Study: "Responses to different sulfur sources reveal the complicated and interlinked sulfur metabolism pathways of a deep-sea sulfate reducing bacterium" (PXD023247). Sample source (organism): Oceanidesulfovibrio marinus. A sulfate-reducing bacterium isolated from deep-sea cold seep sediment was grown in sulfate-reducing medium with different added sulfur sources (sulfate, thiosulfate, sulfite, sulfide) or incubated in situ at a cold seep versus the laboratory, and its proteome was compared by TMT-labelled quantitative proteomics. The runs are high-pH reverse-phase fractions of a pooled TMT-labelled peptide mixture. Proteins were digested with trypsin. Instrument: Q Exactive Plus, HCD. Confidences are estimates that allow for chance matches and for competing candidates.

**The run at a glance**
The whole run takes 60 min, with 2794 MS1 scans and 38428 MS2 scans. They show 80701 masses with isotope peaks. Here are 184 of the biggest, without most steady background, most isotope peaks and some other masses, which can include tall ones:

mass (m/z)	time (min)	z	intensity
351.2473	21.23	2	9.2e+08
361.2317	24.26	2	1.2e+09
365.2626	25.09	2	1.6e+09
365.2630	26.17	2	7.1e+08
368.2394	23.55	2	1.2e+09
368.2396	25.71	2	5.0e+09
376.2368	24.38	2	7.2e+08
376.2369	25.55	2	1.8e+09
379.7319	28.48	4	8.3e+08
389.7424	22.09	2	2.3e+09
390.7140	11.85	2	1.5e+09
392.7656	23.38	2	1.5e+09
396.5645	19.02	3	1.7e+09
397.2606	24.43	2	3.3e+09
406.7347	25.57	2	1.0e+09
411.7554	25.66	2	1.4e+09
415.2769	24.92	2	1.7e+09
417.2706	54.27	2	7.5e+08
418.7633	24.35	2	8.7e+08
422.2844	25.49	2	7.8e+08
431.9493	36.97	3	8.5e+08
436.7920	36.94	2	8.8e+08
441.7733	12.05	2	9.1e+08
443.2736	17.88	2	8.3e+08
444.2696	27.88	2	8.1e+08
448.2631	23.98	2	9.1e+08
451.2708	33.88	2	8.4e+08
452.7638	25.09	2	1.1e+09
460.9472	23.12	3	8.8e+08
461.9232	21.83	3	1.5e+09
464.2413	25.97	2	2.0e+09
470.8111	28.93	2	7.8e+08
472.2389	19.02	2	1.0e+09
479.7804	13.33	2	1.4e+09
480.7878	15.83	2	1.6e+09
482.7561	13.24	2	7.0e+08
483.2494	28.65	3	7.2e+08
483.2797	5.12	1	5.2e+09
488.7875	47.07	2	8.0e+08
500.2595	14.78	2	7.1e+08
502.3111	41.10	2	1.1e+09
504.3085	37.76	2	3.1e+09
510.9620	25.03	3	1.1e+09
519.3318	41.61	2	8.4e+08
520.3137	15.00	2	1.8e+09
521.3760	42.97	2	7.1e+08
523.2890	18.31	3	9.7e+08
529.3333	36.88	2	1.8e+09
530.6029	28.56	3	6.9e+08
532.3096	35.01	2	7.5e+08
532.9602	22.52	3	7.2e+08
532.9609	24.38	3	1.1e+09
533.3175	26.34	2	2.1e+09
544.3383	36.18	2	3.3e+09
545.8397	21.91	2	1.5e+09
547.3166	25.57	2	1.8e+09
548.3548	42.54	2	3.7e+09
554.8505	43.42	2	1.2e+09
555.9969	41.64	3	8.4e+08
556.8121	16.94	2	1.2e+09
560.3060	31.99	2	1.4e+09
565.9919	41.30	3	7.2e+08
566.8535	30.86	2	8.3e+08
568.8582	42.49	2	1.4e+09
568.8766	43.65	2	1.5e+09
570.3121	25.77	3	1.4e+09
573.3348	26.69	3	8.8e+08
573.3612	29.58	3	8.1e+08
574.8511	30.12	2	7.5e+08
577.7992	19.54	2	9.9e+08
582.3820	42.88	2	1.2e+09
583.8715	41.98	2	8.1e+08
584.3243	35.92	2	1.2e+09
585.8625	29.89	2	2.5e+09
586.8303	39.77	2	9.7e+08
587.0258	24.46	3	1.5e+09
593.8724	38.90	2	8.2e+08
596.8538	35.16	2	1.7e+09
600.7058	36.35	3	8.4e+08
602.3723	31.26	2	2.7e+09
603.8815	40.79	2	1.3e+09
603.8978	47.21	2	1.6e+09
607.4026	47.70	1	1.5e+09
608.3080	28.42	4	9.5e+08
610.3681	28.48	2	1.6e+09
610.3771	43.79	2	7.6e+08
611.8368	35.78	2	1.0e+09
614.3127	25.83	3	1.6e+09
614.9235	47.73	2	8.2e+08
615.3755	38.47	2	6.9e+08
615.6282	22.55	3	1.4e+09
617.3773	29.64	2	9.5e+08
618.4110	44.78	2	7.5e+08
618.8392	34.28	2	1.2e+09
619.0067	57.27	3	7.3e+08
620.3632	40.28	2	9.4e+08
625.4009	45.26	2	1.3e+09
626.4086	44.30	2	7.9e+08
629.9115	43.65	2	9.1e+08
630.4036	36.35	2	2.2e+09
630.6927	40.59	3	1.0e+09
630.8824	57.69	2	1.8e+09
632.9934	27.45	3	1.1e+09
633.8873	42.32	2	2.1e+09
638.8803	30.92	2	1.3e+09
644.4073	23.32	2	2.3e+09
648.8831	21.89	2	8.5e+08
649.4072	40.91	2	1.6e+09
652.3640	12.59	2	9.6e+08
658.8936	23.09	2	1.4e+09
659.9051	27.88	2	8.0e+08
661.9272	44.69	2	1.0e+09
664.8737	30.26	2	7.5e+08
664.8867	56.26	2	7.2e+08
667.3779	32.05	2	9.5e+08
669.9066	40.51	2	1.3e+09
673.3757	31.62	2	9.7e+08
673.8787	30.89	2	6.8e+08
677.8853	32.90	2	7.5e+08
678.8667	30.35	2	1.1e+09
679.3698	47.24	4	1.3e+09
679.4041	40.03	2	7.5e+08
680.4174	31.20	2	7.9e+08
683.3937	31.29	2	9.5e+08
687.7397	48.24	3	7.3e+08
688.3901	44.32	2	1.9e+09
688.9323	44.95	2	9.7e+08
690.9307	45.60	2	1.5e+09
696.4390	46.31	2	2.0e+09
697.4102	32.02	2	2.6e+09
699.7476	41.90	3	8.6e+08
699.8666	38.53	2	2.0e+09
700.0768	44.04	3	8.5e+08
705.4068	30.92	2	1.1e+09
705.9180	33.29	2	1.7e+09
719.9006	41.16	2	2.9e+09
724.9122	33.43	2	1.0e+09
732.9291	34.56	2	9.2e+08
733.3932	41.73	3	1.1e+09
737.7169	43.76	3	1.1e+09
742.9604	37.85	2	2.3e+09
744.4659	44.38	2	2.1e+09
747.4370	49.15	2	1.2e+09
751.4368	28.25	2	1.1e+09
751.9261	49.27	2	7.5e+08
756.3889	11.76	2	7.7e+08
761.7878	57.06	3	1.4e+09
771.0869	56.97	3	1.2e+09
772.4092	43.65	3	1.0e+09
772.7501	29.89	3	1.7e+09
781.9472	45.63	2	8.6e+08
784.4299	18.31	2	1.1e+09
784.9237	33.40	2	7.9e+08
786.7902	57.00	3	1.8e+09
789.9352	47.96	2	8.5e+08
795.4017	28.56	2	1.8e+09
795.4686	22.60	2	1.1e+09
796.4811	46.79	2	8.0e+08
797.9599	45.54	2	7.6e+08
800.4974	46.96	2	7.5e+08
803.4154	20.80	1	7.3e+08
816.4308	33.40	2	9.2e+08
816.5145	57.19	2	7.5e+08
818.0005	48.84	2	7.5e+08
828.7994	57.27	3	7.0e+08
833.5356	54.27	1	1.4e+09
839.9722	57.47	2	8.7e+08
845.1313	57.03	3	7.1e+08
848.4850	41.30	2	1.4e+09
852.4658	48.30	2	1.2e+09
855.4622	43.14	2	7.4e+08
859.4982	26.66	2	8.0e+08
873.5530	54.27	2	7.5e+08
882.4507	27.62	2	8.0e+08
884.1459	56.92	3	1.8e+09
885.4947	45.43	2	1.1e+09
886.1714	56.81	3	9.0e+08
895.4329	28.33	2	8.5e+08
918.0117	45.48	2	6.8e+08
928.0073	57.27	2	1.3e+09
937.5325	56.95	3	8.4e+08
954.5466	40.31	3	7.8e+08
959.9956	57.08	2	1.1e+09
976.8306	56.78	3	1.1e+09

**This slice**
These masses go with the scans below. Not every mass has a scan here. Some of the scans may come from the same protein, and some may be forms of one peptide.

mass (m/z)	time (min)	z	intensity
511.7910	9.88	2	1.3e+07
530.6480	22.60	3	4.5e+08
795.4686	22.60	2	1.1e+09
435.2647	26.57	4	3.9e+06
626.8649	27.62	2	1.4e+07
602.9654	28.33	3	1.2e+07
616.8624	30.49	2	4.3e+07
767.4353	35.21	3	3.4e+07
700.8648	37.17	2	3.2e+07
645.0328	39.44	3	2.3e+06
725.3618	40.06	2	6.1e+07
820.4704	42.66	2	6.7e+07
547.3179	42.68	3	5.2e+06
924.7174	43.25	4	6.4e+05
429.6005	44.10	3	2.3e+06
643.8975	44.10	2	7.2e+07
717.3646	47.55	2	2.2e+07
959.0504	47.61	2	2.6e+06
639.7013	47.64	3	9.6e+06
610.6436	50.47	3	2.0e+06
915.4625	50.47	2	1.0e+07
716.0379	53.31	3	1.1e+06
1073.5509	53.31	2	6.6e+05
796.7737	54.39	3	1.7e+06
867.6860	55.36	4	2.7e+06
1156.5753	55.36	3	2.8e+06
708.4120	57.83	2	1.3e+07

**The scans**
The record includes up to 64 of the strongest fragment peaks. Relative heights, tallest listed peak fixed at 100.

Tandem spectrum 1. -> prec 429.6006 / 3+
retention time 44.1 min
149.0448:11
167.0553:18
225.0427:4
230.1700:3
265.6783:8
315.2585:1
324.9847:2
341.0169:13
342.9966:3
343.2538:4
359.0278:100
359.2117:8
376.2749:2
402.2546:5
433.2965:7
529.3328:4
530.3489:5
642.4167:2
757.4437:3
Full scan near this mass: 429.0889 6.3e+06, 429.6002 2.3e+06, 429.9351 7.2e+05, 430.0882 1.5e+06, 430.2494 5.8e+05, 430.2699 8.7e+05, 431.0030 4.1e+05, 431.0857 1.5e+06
Proposed peptides:
1. (+229.16)-IWLDPGK(+229.16) (prob. 0.99)
From: Multidrug efflux RND transporter permease subunit (E8L03_16125, A0ABX6NIG8)
Identified fragments: 230.1700 (intact tag) | 265.6783 (y3^2+) | 315.2585 (a1) | 343.2538 (b1) | 376.2749 (y1) | 433.2965 (y2) | 529.3328 (b2) | 530.3489 (y3) | 642.4167 (b3) | 757.4437 (b4)

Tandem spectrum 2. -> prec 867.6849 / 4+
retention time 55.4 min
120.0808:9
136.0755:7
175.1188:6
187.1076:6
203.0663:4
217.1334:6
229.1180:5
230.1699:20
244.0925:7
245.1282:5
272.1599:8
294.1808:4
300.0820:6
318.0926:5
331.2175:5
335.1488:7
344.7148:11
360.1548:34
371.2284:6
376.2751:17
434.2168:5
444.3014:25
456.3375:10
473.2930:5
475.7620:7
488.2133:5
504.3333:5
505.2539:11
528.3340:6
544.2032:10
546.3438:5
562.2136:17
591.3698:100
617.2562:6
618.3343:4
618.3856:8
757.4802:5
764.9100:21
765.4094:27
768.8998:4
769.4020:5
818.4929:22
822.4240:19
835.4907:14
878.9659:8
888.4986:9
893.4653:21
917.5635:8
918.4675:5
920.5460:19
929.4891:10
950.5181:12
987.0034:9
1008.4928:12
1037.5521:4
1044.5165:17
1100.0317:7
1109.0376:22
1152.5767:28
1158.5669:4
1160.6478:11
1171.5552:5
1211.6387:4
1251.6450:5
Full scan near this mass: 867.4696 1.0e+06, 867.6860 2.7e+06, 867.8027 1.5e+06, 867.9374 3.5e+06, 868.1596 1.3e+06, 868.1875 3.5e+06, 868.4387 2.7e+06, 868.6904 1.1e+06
Proposed peptides:
1. (+229.16)-TIFPFDSDVEDDTIDK(+229.16)YN(+0.98)QFLAVC(+57.02)R (prob. 0.98)
From: Bacterioferritin (DQK91_16975, A0A6P1ZEG7)
Identified fragments: 120.0808 (Imm-F) | 136.0755 (Imm-Y) | 175.1188 (y1) | 203.0663 (DS internal) | 217.1334 (FP-CO internal) | 229.1180 (VE internal) | 230.1699 (intact tag) | 244.0925 (N(+0.98)Q internal) | 245.1282 (FP internal) | 300.0820 (DSD-H2O internal) | 318.0926 (DSD internal) | 331.2175 (b1) | 335.1488 (y2) | 360.1548 (PFD internal) | 434.2168 (y3) | 444.3014 (b2) | 473.2930 (DK(+229.16) internal) | 505.2539 (y4) | 562.2136 (PFDSD internal) | 591.3698 (b3) | 618.3343 (y5) | 764.9100 (y10^2+) | 765.4094 (y6) | 822.4240 (y11^2+) | 835.4907 (b5) | 878.9659 (y12^2+) | 893.4653 (y7) | 929.4891 (y13^2+) | 950.5181 (b6) | 987.0034 (y14^2+) | 1008.4928 (y8) | 1037.5521 (b7) | 1044.5165 (y15^2+) | 1100.0317 (y16-H2O^2+) | 1109.0376 (y16^2+) | 1152.5767 (b8) | 1158.5669 (y17^2+) | 1171.5552 (y9) | 1251.6450 (b9)

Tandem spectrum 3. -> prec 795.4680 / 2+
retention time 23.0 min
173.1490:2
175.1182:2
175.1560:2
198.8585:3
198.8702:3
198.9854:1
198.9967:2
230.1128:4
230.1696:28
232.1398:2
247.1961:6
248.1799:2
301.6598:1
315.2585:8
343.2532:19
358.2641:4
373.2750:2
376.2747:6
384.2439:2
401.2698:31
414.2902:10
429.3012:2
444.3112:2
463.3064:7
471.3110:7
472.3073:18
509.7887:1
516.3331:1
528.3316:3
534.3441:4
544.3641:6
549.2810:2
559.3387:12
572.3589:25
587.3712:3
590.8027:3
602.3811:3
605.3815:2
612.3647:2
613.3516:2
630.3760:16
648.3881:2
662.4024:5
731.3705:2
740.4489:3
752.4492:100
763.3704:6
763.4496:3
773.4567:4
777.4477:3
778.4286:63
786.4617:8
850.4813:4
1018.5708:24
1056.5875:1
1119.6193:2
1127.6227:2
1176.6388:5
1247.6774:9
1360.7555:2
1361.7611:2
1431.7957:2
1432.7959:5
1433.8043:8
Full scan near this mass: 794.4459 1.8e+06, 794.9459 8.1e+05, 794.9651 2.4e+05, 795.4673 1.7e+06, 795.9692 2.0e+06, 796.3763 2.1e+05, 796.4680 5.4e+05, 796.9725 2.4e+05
Proposed peptides:
1. (+229.16)-IAGTPASTGAASK(+229.16) (prob. 0.99)
From: Bacterioferritin (DQK91_16975, A0A6P1ZEG7)
Identified fragments: 230.1128 (AGT internal) | 230.1696 (intact tag) | 315.2585 (a1) | 343.2532 (b1) | 358.2641 (y1-H2O) | 376.2747 (y1) | 414.2902 (b2) | 463.3064 (y2) | 471.3110 (b3) | 509.7887 (y9^2+) | 516.3331 (y3-H2O) | 534.3441 (y3) | 544.3641 (a4) | 572.3589 (b4) | 587.3712 (y4-H2O) | 605.3815 (y4) | 662.4024 (y5) | 740.4489 (b6) | 763.4496 (y6) | 786.4617 (p-H2O^2+) | 850.4813 (y7) | 1018.5708 (y9) | 1056.5875 (b10) | 1119.6193 (y10) | 1127.6227 (b11) | 1176.6388 (y11) | 1247.6774 (y12)

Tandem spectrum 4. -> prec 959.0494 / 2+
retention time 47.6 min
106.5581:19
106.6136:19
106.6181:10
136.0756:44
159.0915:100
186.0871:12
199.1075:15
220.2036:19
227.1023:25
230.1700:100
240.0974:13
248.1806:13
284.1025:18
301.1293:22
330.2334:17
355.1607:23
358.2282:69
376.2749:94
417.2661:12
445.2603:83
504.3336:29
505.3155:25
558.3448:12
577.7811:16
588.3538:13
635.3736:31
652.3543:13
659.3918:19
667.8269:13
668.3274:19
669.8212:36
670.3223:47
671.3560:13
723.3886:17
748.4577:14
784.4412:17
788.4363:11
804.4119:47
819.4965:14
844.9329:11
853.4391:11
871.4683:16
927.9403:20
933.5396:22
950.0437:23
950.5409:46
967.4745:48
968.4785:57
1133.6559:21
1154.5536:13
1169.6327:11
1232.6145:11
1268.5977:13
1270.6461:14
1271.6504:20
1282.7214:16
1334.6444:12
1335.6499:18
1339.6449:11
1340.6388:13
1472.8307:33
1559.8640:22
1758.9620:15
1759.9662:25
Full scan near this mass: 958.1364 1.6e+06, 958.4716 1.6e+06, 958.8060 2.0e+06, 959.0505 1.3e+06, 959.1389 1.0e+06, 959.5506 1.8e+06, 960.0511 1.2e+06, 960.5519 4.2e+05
Proposed peptides:
1. (+229.16)-QSPELSINALMQK(+229.16) (prob. 0.99)
From: Multidrug efflux RND transporter permease subunit (E8L03_16125, A0ABX6NIG8)
Identified fragments: 230.1700 (intact tag) | 330.2334 (a1) | 358.2282 (b1) | 376.2749 (y1) | 417.2661 (a2) | 445.2603 (b2) | 504.3336 (y2) | 635.3736 (y3) | 671.3560 (b4) | 748.4577 (y4) | 784.4412 (b5) | 819.4965 (y5) | 871.4683 (b6) | 933.5396 (y6) | 950.0437 (p-H2O^2+) | 950.5409 (p-NH3^2+) | 1133.6559 (y8) | 1169.6327 (b9) | 1282.7214 (b10) | 1472.8307 (y11) | 1559.8640 (y12)

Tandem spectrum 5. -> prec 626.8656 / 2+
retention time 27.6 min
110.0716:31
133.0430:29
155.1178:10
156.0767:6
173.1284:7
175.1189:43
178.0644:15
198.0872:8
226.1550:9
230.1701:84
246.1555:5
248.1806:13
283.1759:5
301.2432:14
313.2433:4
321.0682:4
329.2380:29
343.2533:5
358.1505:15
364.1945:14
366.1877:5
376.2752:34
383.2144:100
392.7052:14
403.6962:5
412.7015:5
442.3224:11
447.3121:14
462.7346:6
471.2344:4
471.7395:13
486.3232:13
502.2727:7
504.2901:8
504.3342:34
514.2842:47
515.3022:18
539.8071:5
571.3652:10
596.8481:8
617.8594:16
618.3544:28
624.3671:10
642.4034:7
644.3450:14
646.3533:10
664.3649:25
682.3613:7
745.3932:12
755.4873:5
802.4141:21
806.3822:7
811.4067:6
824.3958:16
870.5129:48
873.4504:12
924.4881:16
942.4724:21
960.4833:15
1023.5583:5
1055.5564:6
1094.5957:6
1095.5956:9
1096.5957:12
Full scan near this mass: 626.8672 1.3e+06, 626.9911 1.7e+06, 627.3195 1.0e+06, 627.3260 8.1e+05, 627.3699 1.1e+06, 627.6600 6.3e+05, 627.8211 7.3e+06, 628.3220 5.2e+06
Proposed peptides:
1. (+229.16)-VIEALN(+0.98)HAR (prob. 0.99)
From: Bacterioferritin (DQK91_16975, A0A6P1ZEG7)
Identified fragments: 110.0716 (Imm-H) | 175.1189 (y1) | 230.1701 (intact tag) | 246.1555 (y2) | 301.2432 (a1) | 329.2380 (b1) | 366.1877 (y3-NH3) | 383.2144 (y3) | 442.3224 (b2) | 504.2901 (b7^2+) | 539.8071 (b8^2+) | 571.3652 (b3) | 617.8594 (p-H2O^2+) | 618.3544 (p-NH3^2+) | 642.4034 (b4) | 682.3613 (y6) | 755.4873 (b5) | 811.4067 (y7) | 870.5129 (b6) | 924.4881 (y8)

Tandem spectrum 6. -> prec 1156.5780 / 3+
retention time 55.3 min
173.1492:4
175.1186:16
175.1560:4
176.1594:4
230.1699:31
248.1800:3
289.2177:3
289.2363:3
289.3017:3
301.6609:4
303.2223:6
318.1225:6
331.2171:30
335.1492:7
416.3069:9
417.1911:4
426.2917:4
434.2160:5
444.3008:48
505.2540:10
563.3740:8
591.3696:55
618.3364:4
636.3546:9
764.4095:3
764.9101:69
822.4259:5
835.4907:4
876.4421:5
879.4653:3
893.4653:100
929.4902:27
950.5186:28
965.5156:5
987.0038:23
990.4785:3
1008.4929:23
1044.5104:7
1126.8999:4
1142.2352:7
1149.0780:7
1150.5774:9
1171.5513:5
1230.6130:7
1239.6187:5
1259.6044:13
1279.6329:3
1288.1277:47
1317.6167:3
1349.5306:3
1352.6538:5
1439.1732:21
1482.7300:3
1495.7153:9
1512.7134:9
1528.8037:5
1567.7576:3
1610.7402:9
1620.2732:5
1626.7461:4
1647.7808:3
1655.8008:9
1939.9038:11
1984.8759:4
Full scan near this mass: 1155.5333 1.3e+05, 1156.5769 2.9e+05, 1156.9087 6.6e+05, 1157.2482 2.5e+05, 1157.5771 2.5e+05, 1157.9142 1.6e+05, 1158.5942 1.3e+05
The same neutral mass as scan 2, at another charge and at about the same time. Shared peaks include that scan's y7, y8, y9, y10^2+, y11^2+, y13^2+, y14^2+ and y15^2+.
Proposed peptides:
1. (+229.16)-TIFPFDSDVEDDTIDK(+229.16)YN(+0.98)QFLAVC(+57.02)R (prob. 0.99)
From: Bacterioferritin (DQK91_16975, A0A6P1ZEG7)
Identified fragments: 175.1186 (y1) | 230.1699 (intact tag) | 303.2223 (a1) | 318.1225 (y2-NH3) | 331.2171 (b1) | 335.1492 (y2) | 416.3069 (a2) | 417.1911 (y3-NH3) | 426.2917 (b2-H2O) | 434.2160 (y3) | 444.3008 (b2) | 505.2540 (y4) | 563.3740 (a3) | 591.3696 (b3) | 618.3364 (y5) | 636.3546 (DK(+229.16)Y internal) | 764.4095 (K(+229.16)YN(+0.98)Q internal) | 764.9101 (y10^2+) | 822.4259 (y11^2+) | 835.4907 (b5) | 876.4421 (y7-NH3) | 893.4653 (y7) | 929.4902 (y13^2+) | 950.5186 (b6) | 987.0038 (y14^2+) | 1008.4929 (y8) | 1044.5104 (y15^2+) | 1149.0780 (b16^2+) | 1150.5774 (p-H2O^3+) | 1171.5513 (y9) | 1230.6130 (b17^2+) | 1259.6044 (y19^2+) | 1288.1277 (b18^2+) | 1439.1732 (y22^2+) | 1495.7153 (b11) | 1512.7134 (y23^2+) | 1528.8037 (y10) | 1610.7402 (b12) | 1939.9038 (b15)

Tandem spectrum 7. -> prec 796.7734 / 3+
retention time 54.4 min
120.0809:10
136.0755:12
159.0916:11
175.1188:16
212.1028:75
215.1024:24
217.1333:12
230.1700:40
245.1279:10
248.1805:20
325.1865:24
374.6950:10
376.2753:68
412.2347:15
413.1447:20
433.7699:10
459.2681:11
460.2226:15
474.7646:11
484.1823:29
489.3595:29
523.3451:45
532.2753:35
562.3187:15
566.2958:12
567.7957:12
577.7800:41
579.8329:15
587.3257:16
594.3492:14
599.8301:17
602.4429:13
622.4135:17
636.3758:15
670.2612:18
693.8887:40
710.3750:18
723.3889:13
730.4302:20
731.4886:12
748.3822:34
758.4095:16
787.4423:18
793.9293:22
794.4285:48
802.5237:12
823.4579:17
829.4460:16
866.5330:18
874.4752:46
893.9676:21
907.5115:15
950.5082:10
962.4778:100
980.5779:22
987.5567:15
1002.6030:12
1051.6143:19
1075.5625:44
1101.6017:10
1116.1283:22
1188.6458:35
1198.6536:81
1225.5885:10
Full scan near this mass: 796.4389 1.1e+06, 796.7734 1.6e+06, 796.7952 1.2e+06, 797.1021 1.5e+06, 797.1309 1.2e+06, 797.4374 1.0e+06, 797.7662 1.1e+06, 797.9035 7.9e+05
Proposed peptides:
1. (+229.16)-FGQGEVDILPNISSLQAAAAR at M+2 (prob. 0.99)
From: Bifunctional cobalt-precorrin-7 (C(5))-methyltransferase/cobalt-precorrin-6B (C(15))-methyltransferase (cbiE, A0A6P1ZIG4)
Identified fragments: 120.0809 (Imm-F) | 175.1188 (y1) | 230.1700 (intact tag) | 325.1865 (LPN internal) | 459.2681 (y5) | 562.3187 (b3) | 587.3257 (y6) | 599.8301 (y12^2+) | 748.3822 (b5) | 787.4423 (y8) | 829.4460 (b6-H2O) | 874.4752 (y9) | 962.4778 (b7) | 987.5567 (y10) | 1075.5625 (b8) | 1101.6017 (y11) | 1188.6458 (b9) | 1198.6536 (y12)

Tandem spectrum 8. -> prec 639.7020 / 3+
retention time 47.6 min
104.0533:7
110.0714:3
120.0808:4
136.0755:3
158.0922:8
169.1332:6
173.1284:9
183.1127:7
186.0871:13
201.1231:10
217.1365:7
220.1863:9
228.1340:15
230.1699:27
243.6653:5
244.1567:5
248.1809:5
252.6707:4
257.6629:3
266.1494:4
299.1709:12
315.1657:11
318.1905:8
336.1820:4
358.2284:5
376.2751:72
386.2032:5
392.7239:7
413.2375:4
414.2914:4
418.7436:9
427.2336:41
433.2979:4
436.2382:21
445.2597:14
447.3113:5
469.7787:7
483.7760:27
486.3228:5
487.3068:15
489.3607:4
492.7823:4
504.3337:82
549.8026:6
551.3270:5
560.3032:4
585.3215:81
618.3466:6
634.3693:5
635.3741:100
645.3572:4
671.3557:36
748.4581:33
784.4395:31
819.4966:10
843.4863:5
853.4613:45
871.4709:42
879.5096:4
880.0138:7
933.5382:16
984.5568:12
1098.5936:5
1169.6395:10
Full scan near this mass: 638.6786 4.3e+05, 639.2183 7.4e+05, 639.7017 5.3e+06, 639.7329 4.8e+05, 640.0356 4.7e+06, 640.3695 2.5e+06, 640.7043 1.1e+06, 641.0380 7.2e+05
Same neutral mass as scan 4, in a different charge state and at about the same time. Shared peaks include that scan's b6, b9, y1, y2, y3, y4, y5 and y6.
Proposed peptides:
1. (+229.16)-QSPELSINALMQK(+229.16) (prob. 0.99)
From: Multidrug efflux RND transporter permease subunit (E8L03_16125, A0ABX6NIG8)
Identified fragments: 104.0533 (Imm-M) | 158.0922 (NA-CO internal) | 173.1284 (LS-CO internal) | 183.1127 (LS-H2O internal) | 186.0871 (NA internal) | 201.1231 (LS internal) | 228.1340 (IN internal) | 230.1699 (intact tag) | 244.1567 (y2-NH3^2+) | 252.6707 (y2^2+) | 299.1709 (INA internal) | 315.1657 (SIN internal) | 318.1905 (y3^2+) | 358.2284 (b1) | 376.2751 (y1) | 386.2032 (SINA internal) | 445.2597 (b2) | 486.3228 (y2-H2O) | 487.3068 (y2-NH3) | 504.3337 (y2) | 618.3466 (y3-NH3) | 635.3741 (y3) | 671.3557 (b4) | 748.4581 (y4) | 784.4395 (b5) | 819.4966 (y5) | 853.4613 (b6-H2O) | 871.4709 (b6) | 933.5382 (y6) | 984.5568 (b7) | 1098.5936 (b8) | 1169.6395 (b9)

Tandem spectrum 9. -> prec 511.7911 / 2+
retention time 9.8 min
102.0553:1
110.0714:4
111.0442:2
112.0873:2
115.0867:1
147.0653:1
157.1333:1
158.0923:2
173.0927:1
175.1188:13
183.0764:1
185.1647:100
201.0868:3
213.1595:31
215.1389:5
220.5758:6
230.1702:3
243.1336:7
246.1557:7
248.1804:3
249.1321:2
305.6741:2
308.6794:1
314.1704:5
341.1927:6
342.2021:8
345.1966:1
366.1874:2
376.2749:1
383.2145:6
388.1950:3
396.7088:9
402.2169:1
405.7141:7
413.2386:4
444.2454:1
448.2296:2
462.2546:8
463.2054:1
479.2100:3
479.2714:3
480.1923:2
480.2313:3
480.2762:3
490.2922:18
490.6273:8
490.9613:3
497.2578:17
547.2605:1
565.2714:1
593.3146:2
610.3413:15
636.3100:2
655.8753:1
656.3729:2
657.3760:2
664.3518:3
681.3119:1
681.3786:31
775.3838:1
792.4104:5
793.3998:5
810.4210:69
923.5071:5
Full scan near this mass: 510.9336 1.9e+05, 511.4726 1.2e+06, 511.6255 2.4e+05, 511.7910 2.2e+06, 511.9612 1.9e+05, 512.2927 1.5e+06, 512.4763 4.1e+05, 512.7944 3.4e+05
Against scan 5, this peptide measures about 230.15 Da lighter. Shared peaks include that scan's y1, y2 and y3.
Proposed peptides:
1. VIEALNHAR (prob. 0.99)
From: Bacterioferritin (DQK91_16975, A0A6P1ZEG7)
Identified fragments: 102.0553 (Imm-E) | 110.0714 (Imm-H) | 112.0873 (Imm-R-NH3) | 158.0923 (y1-NH3) | 173.0927 (EA-CO internal) | 175.1188 (y1) | 183.0764 (EA-H2O internal) | 185.1647 (a2) | 201.0868 (EA internal) | 213.1595 (b2) | 215.1389 (IE-CO internal) | 243.1336 (IE internal) | 246.1557 (y2) | 249.1321 (y4^2+) | 305.6741 (y5^2+) | 314.1704 (IEA internal) | 341.1927 (y6^2+) | 342.2021 (b3) | 366.1874 (y3-NH3) | 383.2145 (y3) | 396.7088 (y7-H2O^2+) | 405.7141 (y7^2+) | 413.2386 (b4) | 462.2546 (y8^2+) | 480.2313 (y4-NH3) | 497.2578 (y4) | 593.3146 (y5-NH3) | 610.3413 (y5) | 664.3518 (y6-NH3) | 681.3786 (y6) | 792.4104 (y7-H2O) | 793.3998 (y7-NH3) | 810.4210 (y7) | 923.5071 (y8)

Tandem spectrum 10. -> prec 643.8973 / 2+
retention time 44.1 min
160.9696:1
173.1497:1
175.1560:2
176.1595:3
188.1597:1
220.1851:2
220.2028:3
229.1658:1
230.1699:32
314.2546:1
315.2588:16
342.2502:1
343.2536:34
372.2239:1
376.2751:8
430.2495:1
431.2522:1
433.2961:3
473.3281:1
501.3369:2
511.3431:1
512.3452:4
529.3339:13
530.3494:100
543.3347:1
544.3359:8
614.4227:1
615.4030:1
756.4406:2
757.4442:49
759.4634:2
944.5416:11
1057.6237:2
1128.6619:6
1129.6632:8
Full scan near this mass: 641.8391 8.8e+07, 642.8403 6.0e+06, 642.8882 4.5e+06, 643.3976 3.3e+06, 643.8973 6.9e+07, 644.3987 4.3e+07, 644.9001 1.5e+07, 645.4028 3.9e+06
Same neutral mass as scan 1, at another charge and at about the same time. The peaks in common include that scan's b1, b2, b4, y1, y2 and y3.
Proposed peptides:
1. (+229.16)-IWLDPGK(+229.16) (prob. 0.95)
From: Multidrug efflux RND transporter permease subunit (E8L03_16125, A0ABX6NIG8)
Identified fragments: 230.1699 (intact tag) | 315.2588 (a1) | 343.2536 (b1) | 376.2751 (y1) | 433.2961 (y2) | 501.3369 (a2) | 529.3339 (b2) | 530.3494 (y3) | 614.4227 (a3) | 757.4442 (b4) | 944.5416 (y6)

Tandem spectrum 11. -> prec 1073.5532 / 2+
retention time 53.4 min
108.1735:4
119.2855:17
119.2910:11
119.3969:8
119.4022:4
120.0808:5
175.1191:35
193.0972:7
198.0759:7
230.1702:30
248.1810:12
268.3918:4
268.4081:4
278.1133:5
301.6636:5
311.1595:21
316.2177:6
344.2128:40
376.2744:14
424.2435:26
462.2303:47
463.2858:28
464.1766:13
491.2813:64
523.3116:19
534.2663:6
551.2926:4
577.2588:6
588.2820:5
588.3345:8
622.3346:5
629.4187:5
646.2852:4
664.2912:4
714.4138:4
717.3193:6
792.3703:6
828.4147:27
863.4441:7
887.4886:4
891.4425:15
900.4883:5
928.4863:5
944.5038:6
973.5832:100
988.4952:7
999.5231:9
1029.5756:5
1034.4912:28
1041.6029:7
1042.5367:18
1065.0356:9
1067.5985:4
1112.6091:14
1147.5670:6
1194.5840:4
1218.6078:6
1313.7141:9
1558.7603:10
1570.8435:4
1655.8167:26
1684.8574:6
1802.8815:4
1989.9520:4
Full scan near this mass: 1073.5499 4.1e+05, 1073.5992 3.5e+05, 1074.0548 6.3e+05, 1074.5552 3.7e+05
Proposed peptides:
1. (+229.16)-NFPPGWALPGGFVDTGER (prob. 0.99)
From: NUDIX hydrolase (E8L03_00775, A0ABX6NBT5)
Identified fragments: 120.0808 (Imm-F) | 175.1191 (y1) | 230.1702 (intact tag) | 316.2177 (a1) | 344.2128 (b1) | 462.2303 (y4) | 463.2858 (a2) | 491.2813 (b2) | 577.2588 (y5) | 588.3345 (b3) | 622.3346 (PPGWAL internal) | 828.4147 (y16^2+) | 900.4883 (a6) | 928.4863 (b6) | 999.5231 (b7) | 1034.4912 (y10) | 1065.0356 (p-NH3^2+) | 1112.6091 (b8) | 1147.5670 (y11) | 1218.6078 (y12) | 1558.7603 (y15) | 1655.8167 (y16) | 1684.8574 (b14) | 1802.8815 (y17)

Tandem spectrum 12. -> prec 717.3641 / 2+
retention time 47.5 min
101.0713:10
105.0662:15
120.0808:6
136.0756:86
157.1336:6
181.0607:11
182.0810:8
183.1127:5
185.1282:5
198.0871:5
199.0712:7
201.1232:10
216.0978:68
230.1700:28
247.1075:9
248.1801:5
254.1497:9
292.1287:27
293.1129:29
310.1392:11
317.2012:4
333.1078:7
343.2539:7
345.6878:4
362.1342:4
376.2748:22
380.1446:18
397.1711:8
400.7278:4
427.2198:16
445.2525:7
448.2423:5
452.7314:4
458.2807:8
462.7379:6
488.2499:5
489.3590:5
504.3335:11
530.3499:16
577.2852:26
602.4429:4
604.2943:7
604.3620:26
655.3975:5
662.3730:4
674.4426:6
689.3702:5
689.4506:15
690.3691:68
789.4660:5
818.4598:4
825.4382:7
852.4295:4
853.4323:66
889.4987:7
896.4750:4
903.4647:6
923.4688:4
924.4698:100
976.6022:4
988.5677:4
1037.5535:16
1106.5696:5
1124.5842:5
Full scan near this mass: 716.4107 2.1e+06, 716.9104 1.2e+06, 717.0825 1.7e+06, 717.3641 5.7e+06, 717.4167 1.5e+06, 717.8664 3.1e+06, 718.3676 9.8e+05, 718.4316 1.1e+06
Proposed peptides:
1. (+229.16)-SMELYAISQY (prob. 0.99)
From: Bacterioferritin (DQK91_16975, A0A6P1ZEG7)
Identified fragments: 101.0713 (Imm-Q) | 136.0756 (Imm-Y) | 157.1336 (AI-CO internal) | 182.0810 (y1) | 183.1127 (IS-H2O internal) | 185.1282 (AI internal) | 198.0871 (SQ-H2O internal) | 201.1232 (IS internal) | 216.0978 (SQ internal) | 230.1700 (intact tag) | 292.1287 (y2-H2O) | 293.1129 (y2-NH3) | 310.1392 (y2) | 317.2012 (b1) | 380.1446 (y3-NH3) | 397.1711 (y3) | 448.2423 (b2) | 577.2852 (b3) | 662.3730 (a4) | 690.3691 (b4) | 825.4382 (a5) | 853.4323 (b5) | 896.4750 (a6) | 924.4698 (b6) | 1037.5535 (b7) | 1106.5696 (b8-H2O) | 1124.5842 (b8)

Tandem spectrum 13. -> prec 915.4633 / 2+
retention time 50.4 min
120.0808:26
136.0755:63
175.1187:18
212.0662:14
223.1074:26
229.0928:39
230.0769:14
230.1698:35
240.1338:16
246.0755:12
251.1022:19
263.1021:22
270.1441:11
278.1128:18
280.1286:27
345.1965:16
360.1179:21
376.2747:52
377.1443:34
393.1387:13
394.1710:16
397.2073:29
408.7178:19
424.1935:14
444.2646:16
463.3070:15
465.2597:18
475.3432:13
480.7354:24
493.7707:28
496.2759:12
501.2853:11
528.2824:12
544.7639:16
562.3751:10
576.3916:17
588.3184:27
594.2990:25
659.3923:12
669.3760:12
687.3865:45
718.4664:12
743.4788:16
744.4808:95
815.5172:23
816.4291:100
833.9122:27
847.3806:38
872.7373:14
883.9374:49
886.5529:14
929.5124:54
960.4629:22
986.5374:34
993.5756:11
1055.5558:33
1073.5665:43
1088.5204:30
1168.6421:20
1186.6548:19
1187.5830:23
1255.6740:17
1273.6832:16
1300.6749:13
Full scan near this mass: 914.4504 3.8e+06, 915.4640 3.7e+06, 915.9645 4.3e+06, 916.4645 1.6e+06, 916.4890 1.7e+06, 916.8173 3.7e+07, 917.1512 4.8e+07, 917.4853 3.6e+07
Proposed peptides:
1. (+229.16)-DVGSVELGSLSYNNF (prob. 0.99)
From: Multidrug efflux RND transporter permease subunit (E8L03_16125, A0ABX6NIG8)
Identified fragments: 120.0808 (Imm-F) | 136.0755 (Imm-Y) | 223.1074 (SY-CO internal) | 229.0928 (NN internal) | 230.1698 (intact tag) | 251.1022 (SY internal) | 263.1021 (y2-NH3) | 278.1128 (YN internal) | 280.1286 (y2) | 345.1965 (b1) | 377.1443 (y3-NH3) | 394.1710 (y3) | 444.2646 (b2) | 501.2853 (b3) | 588.3184 (b4) | 659.3923 (a5) | 669.3760 (b5-H2O) | 687.3865 (b5) | 816.4291 (b6) | 929.5124 (b7) | 986.5374 (b8) | 1055.5558 (b9-H2O) | 1073.5665 (b9) | 1168.6421 (b10-H2O) | 1186.6548 (b10) | 1255.6740 (b11-H2O) | 1273.6832 (b11)

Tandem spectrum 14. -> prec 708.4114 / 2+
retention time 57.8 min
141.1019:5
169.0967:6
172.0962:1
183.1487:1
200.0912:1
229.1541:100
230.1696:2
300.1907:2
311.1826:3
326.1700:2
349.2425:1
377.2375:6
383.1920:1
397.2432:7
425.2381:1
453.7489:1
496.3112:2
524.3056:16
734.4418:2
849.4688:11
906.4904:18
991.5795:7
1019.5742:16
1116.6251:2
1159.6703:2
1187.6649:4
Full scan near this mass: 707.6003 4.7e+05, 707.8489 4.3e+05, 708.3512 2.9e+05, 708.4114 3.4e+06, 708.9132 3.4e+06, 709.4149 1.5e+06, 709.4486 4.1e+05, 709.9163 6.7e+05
Proposed peptides:
1. (+229.16)-FFPLDGLPAPL (prob. 0.99)
From: NUDIX hydrolase (E8L03_00775, A0ABX6NBT5)
Identified fragments: 141.1019 (PA-CO internal) | 169.0967 (PA internal) | 229.1541 (y2) | 230.1696 (intact tag) | 300.1907 (y3) | 326.1700 (PLD internal) | 349.2425 (a1) | 377.2375 (b1) | 383.1920 (PLDG internal) | 397.2432 (y4) | 496.3112 (a2) | 524.3056 (b2) | 734.4418 (b4) | 849.4688 (b5) | 906.4904 (b6) | 991.5795 (a7) | 1019.5742 (b7) | 1116.6251 (b8) | 1159.6703 (a9) | 1187.6649 (b9)

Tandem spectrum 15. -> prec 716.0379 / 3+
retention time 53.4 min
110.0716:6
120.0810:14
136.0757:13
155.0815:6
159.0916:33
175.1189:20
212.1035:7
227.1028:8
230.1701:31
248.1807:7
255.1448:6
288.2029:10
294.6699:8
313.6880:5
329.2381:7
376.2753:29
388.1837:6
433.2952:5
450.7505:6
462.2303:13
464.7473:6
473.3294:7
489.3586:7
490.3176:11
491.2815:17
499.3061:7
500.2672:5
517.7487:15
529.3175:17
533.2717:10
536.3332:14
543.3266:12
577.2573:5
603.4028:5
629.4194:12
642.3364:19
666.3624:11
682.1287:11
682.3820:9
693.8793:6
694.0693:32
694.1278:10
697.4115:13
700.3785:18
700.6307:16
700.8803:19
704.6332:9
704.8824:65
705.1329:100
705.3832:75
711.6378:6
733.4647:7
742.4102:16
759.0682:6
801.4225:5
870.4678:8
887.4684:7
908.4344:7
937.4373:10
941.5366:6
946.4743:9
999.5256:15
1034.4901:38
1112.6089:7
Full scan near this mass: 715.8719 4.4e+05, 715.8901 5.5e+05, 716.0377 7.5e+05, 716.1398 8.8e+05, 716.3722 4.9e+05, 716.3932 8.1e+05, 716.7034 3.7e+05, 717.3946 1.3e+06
Same neutral mass as scan 11, in a different charge state and at about the same time. Shared peaks include scan 11's b2, b7, b8, y1, y4, y5 and y10.
Proposed peptides:
1. (+229.16)-NFPPGWALPGGFVDTGER (prob. 0.90)
From: NUDIX hydrolase (E8L03_00775, A0ABX6NBT5)
Identified fragments: 120.0810 (Imm-F) | 159.0916 (Imm-W) | 175.1189 (y1) | 212.1035 (PGG internal) | 230.1701 (intact tag) | 462.2303 (y4) | 491.2815 (b2) | 517.7487 (y10^2+) | 577.2573 (y5) | 742.4102 (b5) | 937.4373 (y9) | 999.5256 (b7) | 1034.4901 (y10) | 1112.6089 (b8)

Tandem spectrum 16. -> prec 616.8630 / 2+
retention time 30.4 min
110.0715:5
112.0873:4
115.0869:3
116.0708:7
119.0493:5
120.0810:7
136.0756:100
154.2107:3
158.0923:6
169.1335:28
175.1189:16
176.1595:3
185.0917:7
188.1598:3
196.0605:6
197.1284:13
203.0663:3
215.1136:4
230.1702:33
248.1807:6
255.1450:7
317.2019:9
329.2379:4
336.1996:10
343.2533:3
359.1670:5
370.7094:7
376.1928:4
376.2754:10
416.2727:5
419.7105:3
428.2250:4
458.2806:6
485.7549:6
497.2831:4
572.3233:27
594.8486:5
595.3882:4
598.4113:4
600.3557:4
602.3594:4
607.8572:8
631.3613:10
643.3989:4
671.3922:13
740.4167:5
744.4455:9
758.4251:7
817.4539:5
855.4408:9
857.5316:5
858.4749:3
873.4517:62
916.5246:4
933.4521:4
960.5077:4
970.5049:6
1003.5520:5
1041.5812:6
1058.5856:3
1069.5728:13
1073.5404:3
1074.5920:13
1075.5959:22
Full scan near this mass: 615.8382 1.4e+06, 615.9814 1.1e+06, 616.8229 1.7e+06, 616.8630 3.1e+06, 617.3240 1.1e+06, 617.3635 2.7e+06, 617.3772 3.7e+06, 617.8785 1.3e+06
Proposed peptides:
1. (+229.16)-SVTNILGSGR (prob. 0.99)
From: P-II family nitrogen regulator (DQK91_05065, A0A6P1ZLM6)
Identified fragments: 112.0873 (Imm-R-NH3) | 158.0923 (y1-NH3) | 175.1189 (y1) | 215.1136 (y2-NH3) | 230.1702 (intact tag) | 317.2019 (b1) | 359.1670 (y4-NH3) | 376.1928 (y4) | 416.2727 (b2) | 602.3594 (y6) | 607.8572 (p-H2O^2+) | 631.3613 (b4) | 744.4455 (b5) | 817.4539 (y8) | 857.5316 (b6) | 916.5246 (y9) | 1041.5812 (b9-NH3)

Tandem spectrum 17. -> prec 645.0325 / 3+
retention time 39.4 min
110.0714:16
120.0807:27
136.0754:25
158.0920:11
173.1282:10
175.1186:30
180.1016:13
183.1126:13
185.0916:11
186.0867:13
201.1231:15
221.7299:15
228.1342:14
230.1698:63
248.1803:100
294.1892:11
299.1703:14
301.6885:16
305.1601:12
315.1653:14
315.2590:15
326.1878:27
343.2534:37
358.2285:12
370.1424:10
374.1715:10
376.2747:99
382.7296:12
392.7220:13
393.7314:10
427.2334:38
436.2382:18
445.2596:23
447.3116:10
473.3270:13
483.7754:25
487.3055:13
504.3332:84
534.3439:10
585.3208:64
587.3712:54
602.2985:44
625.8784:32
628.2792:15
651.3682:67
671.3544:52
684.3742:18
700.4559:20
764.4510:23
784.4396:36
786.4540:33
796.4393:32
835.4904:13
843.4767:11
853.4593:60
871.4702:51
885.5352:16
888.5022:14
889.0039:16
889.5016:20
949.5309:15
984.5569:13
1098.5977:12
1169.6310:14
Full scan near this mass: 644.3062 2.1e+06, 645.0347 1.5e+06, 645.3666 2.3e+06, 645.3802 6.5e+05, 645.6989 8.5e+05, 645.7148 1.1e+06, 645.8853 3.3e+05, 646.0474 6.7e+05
Against scan 4, the neutral mass is about 15.99 Da heavier. Recurring here: that scan's b1, b2, b4, b5, b6, b9, y1 and y2. Moved by the same mass: that scan's y3 to 651.3682, y4 to 764.4510, y5 to 835.4904, y6 to 949.5309.
Proposed peptides:
1. (+229.16)-QSPELSINALM(+15.99)QK(+229.16) (prob. 0.99)
From: Multidrug efflux RND transporter permease subunit (E8L03_16125, A0ABX6NIG8)
Identified fragments: 230.1698 (intact tag) | 294.1892 (y3-CH4SO^2+) | 299.1703 (INA internal) | 315.1653 (SIN internal) | 326.1878 (y3^2+) | 358.2285 (b1) | 376.2747 (y1) | 382.7296 (y4^2+) | 445.2596 (b2) | 487.3055 (y2-NH3) | 504.3332 (y2) | 587.3712 (y3-CH4SO) | 651.3682 (y3) | 671.3544 (b4) | 700.4559 (y4-CH4SO) | 764.4510 (y4) | 784.4396 (b5) | 835.4904 (y5) | 843.4767 (a6) | 853.4593 (b6-H2O) | 871.4702 (b6) | 885.5352 (y6-CH4SO) | 949.5309 (y6) | 984.5569 (b7) | 1098.5977 (b8) | 1169.6310 (b9)

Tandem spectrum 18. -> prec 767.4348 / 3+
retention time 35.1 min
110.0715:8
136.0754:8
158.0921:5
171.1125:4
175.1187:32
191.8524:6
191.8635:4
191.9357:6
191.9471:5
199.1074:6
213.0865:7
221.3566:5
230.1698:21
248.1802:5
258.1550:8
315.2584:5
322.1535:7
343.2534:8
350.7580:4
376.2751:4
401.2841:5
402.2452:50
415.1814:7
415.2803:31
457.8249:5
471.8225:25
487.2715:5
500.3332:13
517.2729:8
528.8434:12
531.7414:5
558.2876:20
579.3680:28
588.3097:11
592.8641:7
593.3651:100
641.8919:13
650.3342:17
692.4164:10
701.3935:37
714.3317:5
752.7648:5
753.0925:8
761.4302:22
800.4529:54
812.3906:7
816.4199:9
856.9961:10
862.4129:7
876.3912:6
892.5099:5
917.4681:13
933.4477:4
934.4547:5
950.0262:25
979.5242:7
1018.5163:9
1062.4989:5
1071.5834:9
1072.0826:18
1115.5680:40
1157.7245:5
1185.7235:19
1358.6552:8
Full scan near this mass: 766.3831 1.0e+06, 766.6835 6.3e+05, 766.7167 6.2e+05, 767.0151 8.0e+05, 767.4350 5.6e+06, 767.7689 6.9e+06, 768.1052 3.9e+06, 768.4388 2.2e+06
Proposed peptides:
1. (+229.16)-IK(+229.16)ELGGEPTTDLADQVR (prob. 0.99)
From: Bacterioferritin (DQK91_16975, A0A6P1ZEG7)
Identified fragments: 158.0921 (y1-NH3) | 171.1125 (LG internal) | 175.1187 (y1) | 199.1074 (PT internal) | 230.1698 (intact tag) | 315.2584 (a1) | 343.2534 (b1) | 350.7580 (b2^2+) | 402.2452 (y3) | 415.1814 (PTTD internal) | 415.2803 (b3^2+) | 471.8225 (b4^2+) | 500.3332 (b5^2+) | 517.2729 (y4) | 528.8434 (b6^2+) | 558.2876 (y10^2+) | 588.3097 (y5) | 593.3651 (b7^2+) | 641.8919 (b8^2+) | 692.4164 (b9^2+) | 701.3935 (y6) | 761.4302 (p-H2O^3+) | 800.4529 (b11^2+) | 816.4199 (y7) | 856.9961 (b12^2+) | 892.5099 (b13^2+) | 917.4681 (y8) | 950.0262 (b14^2+) | 979.5242 (y16^2+) | 1018.5163 (y9) | 1115.5680 (y10) | 1157.7245 (a7) | 1185.7235 (b7) | 1358.6552 (y13)
Probable co-eluting peptide: (+229.16)-EQYPDAEC(+57.02)TVYYIDM(+15.99)R (3+, m/z 766.68): 322.1535 (y2) | 487.2715 (b2) | 650.3342 (b3) | 862.4129 (b5) | 876.3912 (y6) | 933.4477 (b6) | 1062.4989 (b7)

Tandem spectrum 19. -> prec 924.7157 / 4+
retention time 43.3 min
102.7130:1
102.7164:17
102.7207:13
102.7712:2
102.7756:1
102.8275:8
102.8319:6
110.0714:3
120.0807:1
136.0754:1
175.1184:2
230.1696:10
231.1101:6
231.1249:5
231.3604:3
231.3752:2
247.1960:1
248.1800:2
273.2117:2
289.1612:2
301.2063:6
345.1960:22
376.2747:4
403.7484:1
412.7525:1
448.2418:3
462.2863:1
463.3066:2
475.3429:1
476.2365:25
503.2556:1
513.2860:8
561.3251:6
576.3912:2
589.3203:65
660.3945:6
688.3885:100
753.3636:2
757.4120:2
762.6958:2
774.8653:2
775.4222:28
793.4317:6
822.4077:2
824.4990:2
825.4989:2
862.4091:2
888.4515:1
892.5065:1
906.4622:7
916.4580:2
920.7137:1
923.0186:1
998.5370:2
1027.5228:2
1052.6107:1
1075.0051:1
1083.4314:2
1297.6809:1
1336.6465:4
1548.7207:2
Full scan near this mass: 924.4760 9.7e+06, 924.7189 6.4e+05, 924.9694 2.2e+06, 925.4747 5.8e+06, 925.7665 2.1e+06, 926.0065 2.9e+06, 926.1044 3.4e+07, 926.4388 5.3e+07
Proposed peptides:
1. (+229.16)-IIDEEQEHANHFDNVAGHIADLGDSYLSK(+229.16) (prob. 0.90)
From: Bacterioferritin (DQK91_16975, A0A6P1ZEG7)
Identified fragments: 110.0714 (Imm-H) | 120.0807 (Imm-F) | 136.0754 (Imm-Y) | 230.1696 (intact tag) | 376.2747 (y1) | 463.3066 (y2) | 576.3912 (y3) | 762.6958 (b18^3+) | 862.4091 (b21^3+) | 998.5370 (y7) | 1075.0051 (b17^2+) | 1297.6809 (y10)

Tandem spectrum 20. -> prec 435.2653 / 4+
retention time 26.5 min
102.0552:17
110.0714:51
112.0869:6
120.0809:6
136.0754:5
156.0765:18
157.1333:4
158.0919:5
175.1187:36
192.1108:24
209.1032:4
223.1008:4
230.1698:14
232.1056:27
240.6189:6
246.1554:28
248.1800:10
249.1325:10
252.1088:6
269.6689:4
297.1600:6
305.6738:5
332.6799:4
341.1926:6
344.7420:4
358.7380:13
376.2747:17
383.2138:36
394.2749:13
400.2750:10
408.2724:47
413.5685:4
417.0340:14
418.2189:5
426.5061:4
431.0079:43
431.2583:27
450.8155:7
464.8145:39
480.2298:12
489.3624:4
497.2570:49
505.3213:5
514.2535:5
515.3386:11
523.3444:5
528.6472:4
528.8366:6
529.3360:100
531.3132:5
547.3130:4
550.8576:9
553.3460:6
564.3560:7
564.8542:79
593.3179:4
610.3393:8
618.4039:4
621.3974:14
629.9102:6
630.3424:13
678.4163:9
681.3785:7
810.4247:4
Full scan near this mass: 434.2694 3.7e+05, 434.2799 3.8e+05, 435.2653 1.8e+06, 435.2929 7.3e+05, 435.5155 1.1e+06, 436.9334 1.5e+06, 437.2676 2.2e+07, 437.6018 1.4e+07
Against scan 9, this peptide measures about 715.46 Da heavier. Recurring here: scan 9's y3, y4, y4^2+, y5, y5^2+, y6, y6^2+ and y7.
Proposed peptides:
1. (+229.16)-EK(+229.16)VIEALNHAR (prob. 0.99)
From: Bacterioferritin (DQK91_16975, A0A6P1ZEG7)
Identified fragments: 102.0552 (Imm-E) | 110.0714 (Imm-H) | 112.0869 (Imm-R-NH3) | 158.0919 (y1-NH3) | 175.1187 (y1) | 192.1108 (y3^2+) | 209.1032 (HA internal) | 230.1698 (intact tag) | 240.6189 (y4-NH3^2+) | 246.1554 (y2) | 249.1325 (y4^2+) | 252.1088 (NH internal) | 297.1600 (y5-NH3^2+) | 305.6738 (y5^2+) | 332.6799 (y6-NH3^2+) | 341.1926 (y6^2+) | 358.7380 (b2^2+) | 383.2138 (y3) | 408.2724 (b3^2+) | 431.0079 (p-NH3^4+) | 431.2583 (p-NH3^4+ M+1) | 464.8145 (b4^2+) | 480.2298 (y4-NH3) | 497.2570 (y4) | 529.3360 (b5^2+) | 564.8542 (b6^2+) | 593.3179 (y5-NH3) | 610.3393 (y5) | 621.3974 (b7^2+) | 678.4163 (b8^2+) | 681.3785 (y6) | 810.4247 (y7)

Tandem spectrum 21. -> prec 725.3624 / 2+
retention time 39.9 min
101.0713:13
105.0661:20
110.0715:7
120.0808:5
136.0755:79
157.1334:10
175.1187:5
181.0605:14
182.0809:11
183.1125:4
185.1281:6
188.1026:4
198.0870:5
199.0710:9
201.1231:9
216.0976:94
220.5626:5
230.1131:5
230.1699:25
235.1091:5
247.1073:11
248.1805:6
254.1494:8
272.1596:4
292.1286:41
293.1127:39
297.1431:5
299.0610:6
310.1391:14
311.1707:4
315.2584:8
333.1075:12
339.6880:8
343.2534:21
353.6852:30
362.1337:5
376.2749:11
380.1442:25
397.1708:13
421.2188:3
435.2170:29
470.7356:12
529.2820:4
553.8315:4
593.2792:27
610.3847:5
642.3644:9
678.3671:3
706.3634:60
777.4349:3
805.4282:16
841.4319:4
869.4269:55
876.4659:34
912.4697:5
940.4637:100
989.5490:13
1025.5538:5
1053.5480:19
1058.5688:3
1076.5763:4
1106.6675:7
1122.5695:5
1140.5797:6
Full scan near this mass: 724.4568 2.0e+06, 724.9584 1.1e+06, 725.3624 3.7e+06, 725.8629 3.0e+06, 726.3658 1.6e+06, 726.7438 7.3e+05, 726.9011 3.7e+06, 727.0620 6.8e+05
Against scan 12, this peptide measures about 16.00 Da heavier. The peaks in common include that scan's y1, y2 and y3. Shifted by that mass: scan 12's b3 to 593.2792, b4 to 706.3634, b5 to 869.4269, b6 to 940.4637, b7 to 1053.5480.
Proposed peptides:
1. (+229.16)-SM(+15.99)ELYAISQY (prob. 0.99)
From: Bacterioferritin (DQK91_16975, A0A6P1ZEG7)
Identified fragments: 101.0713 (Imm-Q) | 136.0755 (Imm-Y) | 157.1334 (AI-CO internal) | 182.0809 (y1) | 183.1125 (IS-H2O internal) | 185.1281 (AI internal) | 188.1026 (SQ-CO internal) | 198.0870 (SQ-H2O internal) | 201.1231 (IS internal) | 216.0976 (SQ internal) | 230.1699 (intact tag) | 235.1091 (YA internal) | 254.1494 (AIS-H2O internal) | 272.1596 (AIS internal) | 292.1286 (y2-H2O) | 293.1127 (y2-NH3) | 310.1391 (y2) | 380.1442 (y3-NH3) | 397.1708 (y3) | 529.2820 (b3-CH4SO) | 593.2792 (b3) | 642.3644 (b4-CH4SO) | 678.3671 (a4) | 706.3634 (b4) | 805.4282 (b5-CH4SO) | 841.4319 (a5) | 869.4269 (b5) | 876.4659 (b6-CH4SO) | 912.4697 (a6) | 940.4637 (b6) | 989.5490 (b7-CH4SO) | 1025.5538 (a7) | 1053.5480 (b7) | 1076.5763 (b8-CH4SO) | 1122.5695 (b8-H2O) | 1140.5797 (b8)

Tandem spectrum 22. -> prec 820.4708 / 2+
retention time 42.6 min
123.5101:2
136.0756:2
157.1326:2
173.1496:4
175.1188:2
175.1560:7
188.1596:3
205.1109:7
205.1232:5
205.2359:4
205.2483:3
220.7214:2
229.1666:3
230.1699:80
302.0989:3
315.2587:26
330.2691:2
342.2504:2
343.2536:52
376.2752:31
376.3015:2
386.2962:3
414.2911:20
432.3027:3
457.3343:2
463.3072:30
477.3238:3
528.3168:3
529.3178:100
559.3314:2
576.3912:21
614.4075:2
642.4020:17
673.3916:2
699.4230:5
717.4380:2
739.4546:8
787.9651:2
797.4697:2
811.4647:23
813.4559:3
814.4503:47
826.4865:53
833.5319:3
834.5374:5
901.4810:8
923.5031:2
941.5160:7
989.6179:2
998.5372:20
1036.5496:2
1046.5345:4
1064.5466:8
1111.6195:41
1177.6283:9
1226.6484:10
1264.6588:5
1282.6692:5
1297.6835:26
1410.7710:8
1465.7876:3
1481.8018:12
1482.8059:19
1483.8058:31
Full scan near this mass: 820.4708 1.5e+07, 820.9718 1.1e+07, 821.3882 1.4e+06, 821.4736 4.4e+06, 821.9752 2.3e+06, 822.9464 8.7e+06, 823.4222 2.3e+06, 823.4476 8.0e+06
Relative to scan 19, this peptide measures about 2055.91 Da lighter. Shared peaks include scan 19's y1, y2, y3, y7 and y10.
Proposed peptides:
1. (+229.16)-IADLGDSYLSK(+229.16) (prob. 0.99)
From: Bacterioferritin (DQK91_16975, A0A6P1ZEG7)
Identified fragments: 136.0756 (Imm-Y) | 230.1699 (intact tag) | 315.2587 (a1) | 343.2536 (b1) | 376.2752 (y1) | 386.2962 (a2) | 414.2911 (b2) | 463.3072 (y2) | 529.3178 (b3) | 576.3912 (y3) | 614.4075 (a4) | 642.4020 (b4) | 699.4230 (b5) | 739.4546 (y4) | 811.4647 (p-H2O^2+) | 814.4503 (b6) | 826.4865 (y5) | 901.4810 (b7) | 923.5031 (y6-H2O) | 941.5160 (y6) | 998.5372 (y7) | 1036.5496 (a8) | 1046.5345 (b8-H2O) | 1064.5466 (b8) | 1111.6195 (y8) | 1177.6283 (b9) | 1226.6484 (y9) | 1264.6588 (b10) | 1297.6835 (y10)

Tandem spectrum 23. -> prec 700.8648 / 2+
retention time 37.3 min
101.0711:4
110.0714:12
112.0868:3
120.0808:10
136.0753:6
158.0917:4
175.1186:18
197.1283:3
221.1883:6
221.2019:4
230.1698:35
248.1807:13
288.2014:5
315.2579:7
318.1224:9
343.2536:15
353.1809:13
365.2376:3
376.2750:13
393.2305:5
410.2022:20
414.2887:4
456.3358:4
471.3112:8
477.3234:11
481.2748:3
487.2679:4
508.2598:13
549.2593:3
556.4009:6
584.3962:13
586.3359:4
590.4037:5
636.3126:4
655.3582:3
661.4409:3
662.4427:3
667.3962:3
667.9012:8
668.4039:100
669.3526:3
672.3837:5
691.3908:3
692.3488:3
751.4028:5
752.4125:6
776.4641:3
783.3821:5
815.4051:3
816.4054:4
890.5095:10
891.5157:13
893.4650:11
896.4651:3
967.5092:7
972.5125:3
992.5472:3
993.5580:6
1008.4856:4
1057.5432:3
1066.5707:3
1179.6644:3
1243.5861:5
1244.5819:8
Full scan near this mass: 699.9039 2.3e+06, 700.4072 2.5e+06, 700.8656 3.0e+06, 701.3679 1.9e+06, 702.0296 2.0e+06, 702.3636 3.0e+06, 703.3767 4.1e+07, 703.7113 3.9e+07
Relative to scan 2, this peptide measures about 2067.00 Da lighter. Recurring here: that scan's y1, y7 and y8.
Proposed peptides:
1. (+229.16)-YN(+0.98)QFLAVC(+57.02)R (prob. 0.99)
From: Bacterioferritin (DQK91_16975, A0A6P1ZEG7)
Identified fragments: 101.0711 (Imm-Q) | 112.0868 (Imm-R-NH3) | 120.0808 (Imm-F) | 136.0753 (Imm-Y) | 158.0917 (y1-NH3) | 175.1186 (y1) | 230.1698 (intact tag) | 318.1224 (y2-NH3) | 365.2376 (a1) | 393.2305 (b1) | 508.2598 (b2) | 636.3126 (b3) | 692.3488 (p-NH3^2+) | 783.3821 (b4) | 893.4650 (y7) | 896.4651 (b5) | 967.5092 (b6) | 1008.4856 (y8) | 1066.5707 (b7)

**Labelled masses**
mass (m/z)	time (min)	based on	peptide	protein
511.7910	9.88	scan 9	VIEALNHAR	Bacterioferritin (A0A6P1ZEG7)
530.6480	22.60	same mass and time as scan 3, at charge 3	(+229.16)-IAGTPASTGAASK(+229.16)	Bacterioferritin (A0A6P1ZEG7)
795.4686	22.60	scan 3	(+229.16)-IAGTPASTGAASK(+229.16)	Bacterioferritin (A0A6P1ZEG7)
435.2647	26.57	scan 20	(+229.16)-EK(+229.16)VIEALNHAR	Bacterioferritin (A0A6P1ZEG7)
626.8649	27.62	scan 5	(+229.16)-VIEALN(+0.98)HAR	Bacterioferritin (A0A6P1ZEG7)
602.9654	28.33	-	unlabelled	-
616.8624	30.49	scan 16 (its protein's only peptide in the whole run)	(+229.16)-SVTNILGSGR	P-II family nitrogen regulator (A0A6P1ZLM6) (rests on one peptide)
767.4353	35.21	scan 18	(+229.16)-IK(+229.16)ELGGEPTTDLADQVR	Bacterioferritin (A0A6P1ZEG7)
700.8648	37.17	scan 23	(+229.16)-YN(+0.98)QFLAVC(+57.02)R	Bacterioferritin (A0A6P1ZEG7)
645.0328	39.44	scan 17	(+229.16)-QSPELSINALM(+15.99)QK(+229.16)	Multidrug efflux RND transporter permease subunit (A0ABX6NIG8)
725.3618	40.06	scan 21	(+229.16)-SM(+15.99)ELYAISQY	Bacterioferritin (A0A6P1ZEG7)
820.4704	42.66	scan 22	(+229.16)-IADLGDSYLSK(+229.16)	Bacterioferritin (A0A6P1ZEG7)
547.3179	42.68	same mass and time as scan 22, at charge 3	(+229.16)-IADLGDSYLSK(+229.16)	Bacterioferritin (A0A6P1ZEG7)
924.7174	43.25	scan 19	(+229.16)-IIDEEQEHANHFDNVAGHIADLGDSYLSK(+229.16)	Bacterioferritin (A0A6P1ZEG7)
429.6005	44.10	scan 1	(+229.16)-IWLDPGK(+229.16)	Multidrug efflux RND transporter permease subunit (A0ABX6NIG8)
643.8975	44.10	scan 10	(+229.16)-IWLDPGK(+229.16)	Multidrug efflux RND transporter permease subunit (A0ABX6NIG8)
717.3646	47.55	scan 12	(+229.16)-SMELYAISQY	Bacterioferritin (A0A6P1ZEG7)
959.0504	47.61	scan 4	(+229.16)-QSPELSINALMQK(+229.16)	Multidrug efflux RND transporter permease subunit (A0ABX6NIG8)
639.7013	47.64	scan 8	(+229.16)-QSPELSINALMQK(+229.16)	Multidrug efflux RND transporter permease subunit (A0ABX6NIG8)
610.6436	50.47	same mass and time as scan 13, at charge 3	(+229.16)-DVGSVELGSLSYNNF	Multidrug efflux RND transporter permease subunit (A0ABX6NIG8)
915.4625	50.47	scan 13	(+229.16)-DVGSVELGSLSYNNF	Multidrug efflux RND transporter permease subunit (A0ABX6NIG8)
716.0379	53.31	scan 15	(+229.16)-NFPPGWALPGGFVDTGER	NUDIX hydrolase (A0ABX6NBT5)
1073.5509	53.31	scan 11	(+229.16)-NFPPGWALPGGFVDTGER	NUDIX hydrolase (A0ABX6NBT5)
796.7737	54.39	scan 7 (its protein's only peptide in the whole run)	(+229.16)-FGQGEVDILPNISSLQAAAAR at M+2	cbiE (rests on one peptide)
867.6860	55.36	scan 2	(+229.16)-TIFPFDSDVEDDTIDK(+229.16)YN(+0.98)QFLAVC(+57.02)R	Bacterioferritin (A0A6P1ZEG7)
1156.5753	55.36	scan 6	(+229.16)-TIFPFDSDVEDDTIDK(+229.16)YN(+0.98)QFLAVC(+57.02)R	Bacterioferritin (A0A6P1ZEG7)
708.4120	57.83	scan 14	(+229.16)-FFPLDGLPAPL	NUDIX hydrolase (A0ABX6NBT5)

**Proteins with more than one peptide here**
- Scans 1, 4, 8, 10, 13 and 17: 3 peptides of Multidrug efflux RND transporter permease subunit (E8L03_16125, A0ABX6NIG8). These scans cover residues 187-193, 265-279 and 637-649 of its 1078 residues.
- Scans 2, 3, 5, 6, 9, 12, 18, 19, 20, 21, 22 and 23: 9 peptides of Bacterioferritin (DQK91_16975, A0A6P1ZEG7). These scans cover residues 8-28, 65-81, 88-112 and 126-167 of its 176 residues.
- Scans 11, 14 and 15: 2 peptides of NUDIX hydrolase (E8L03_00775, A0ABX6NBT5). These scans cover residues 44-61 and 124-134 of its 154 residues.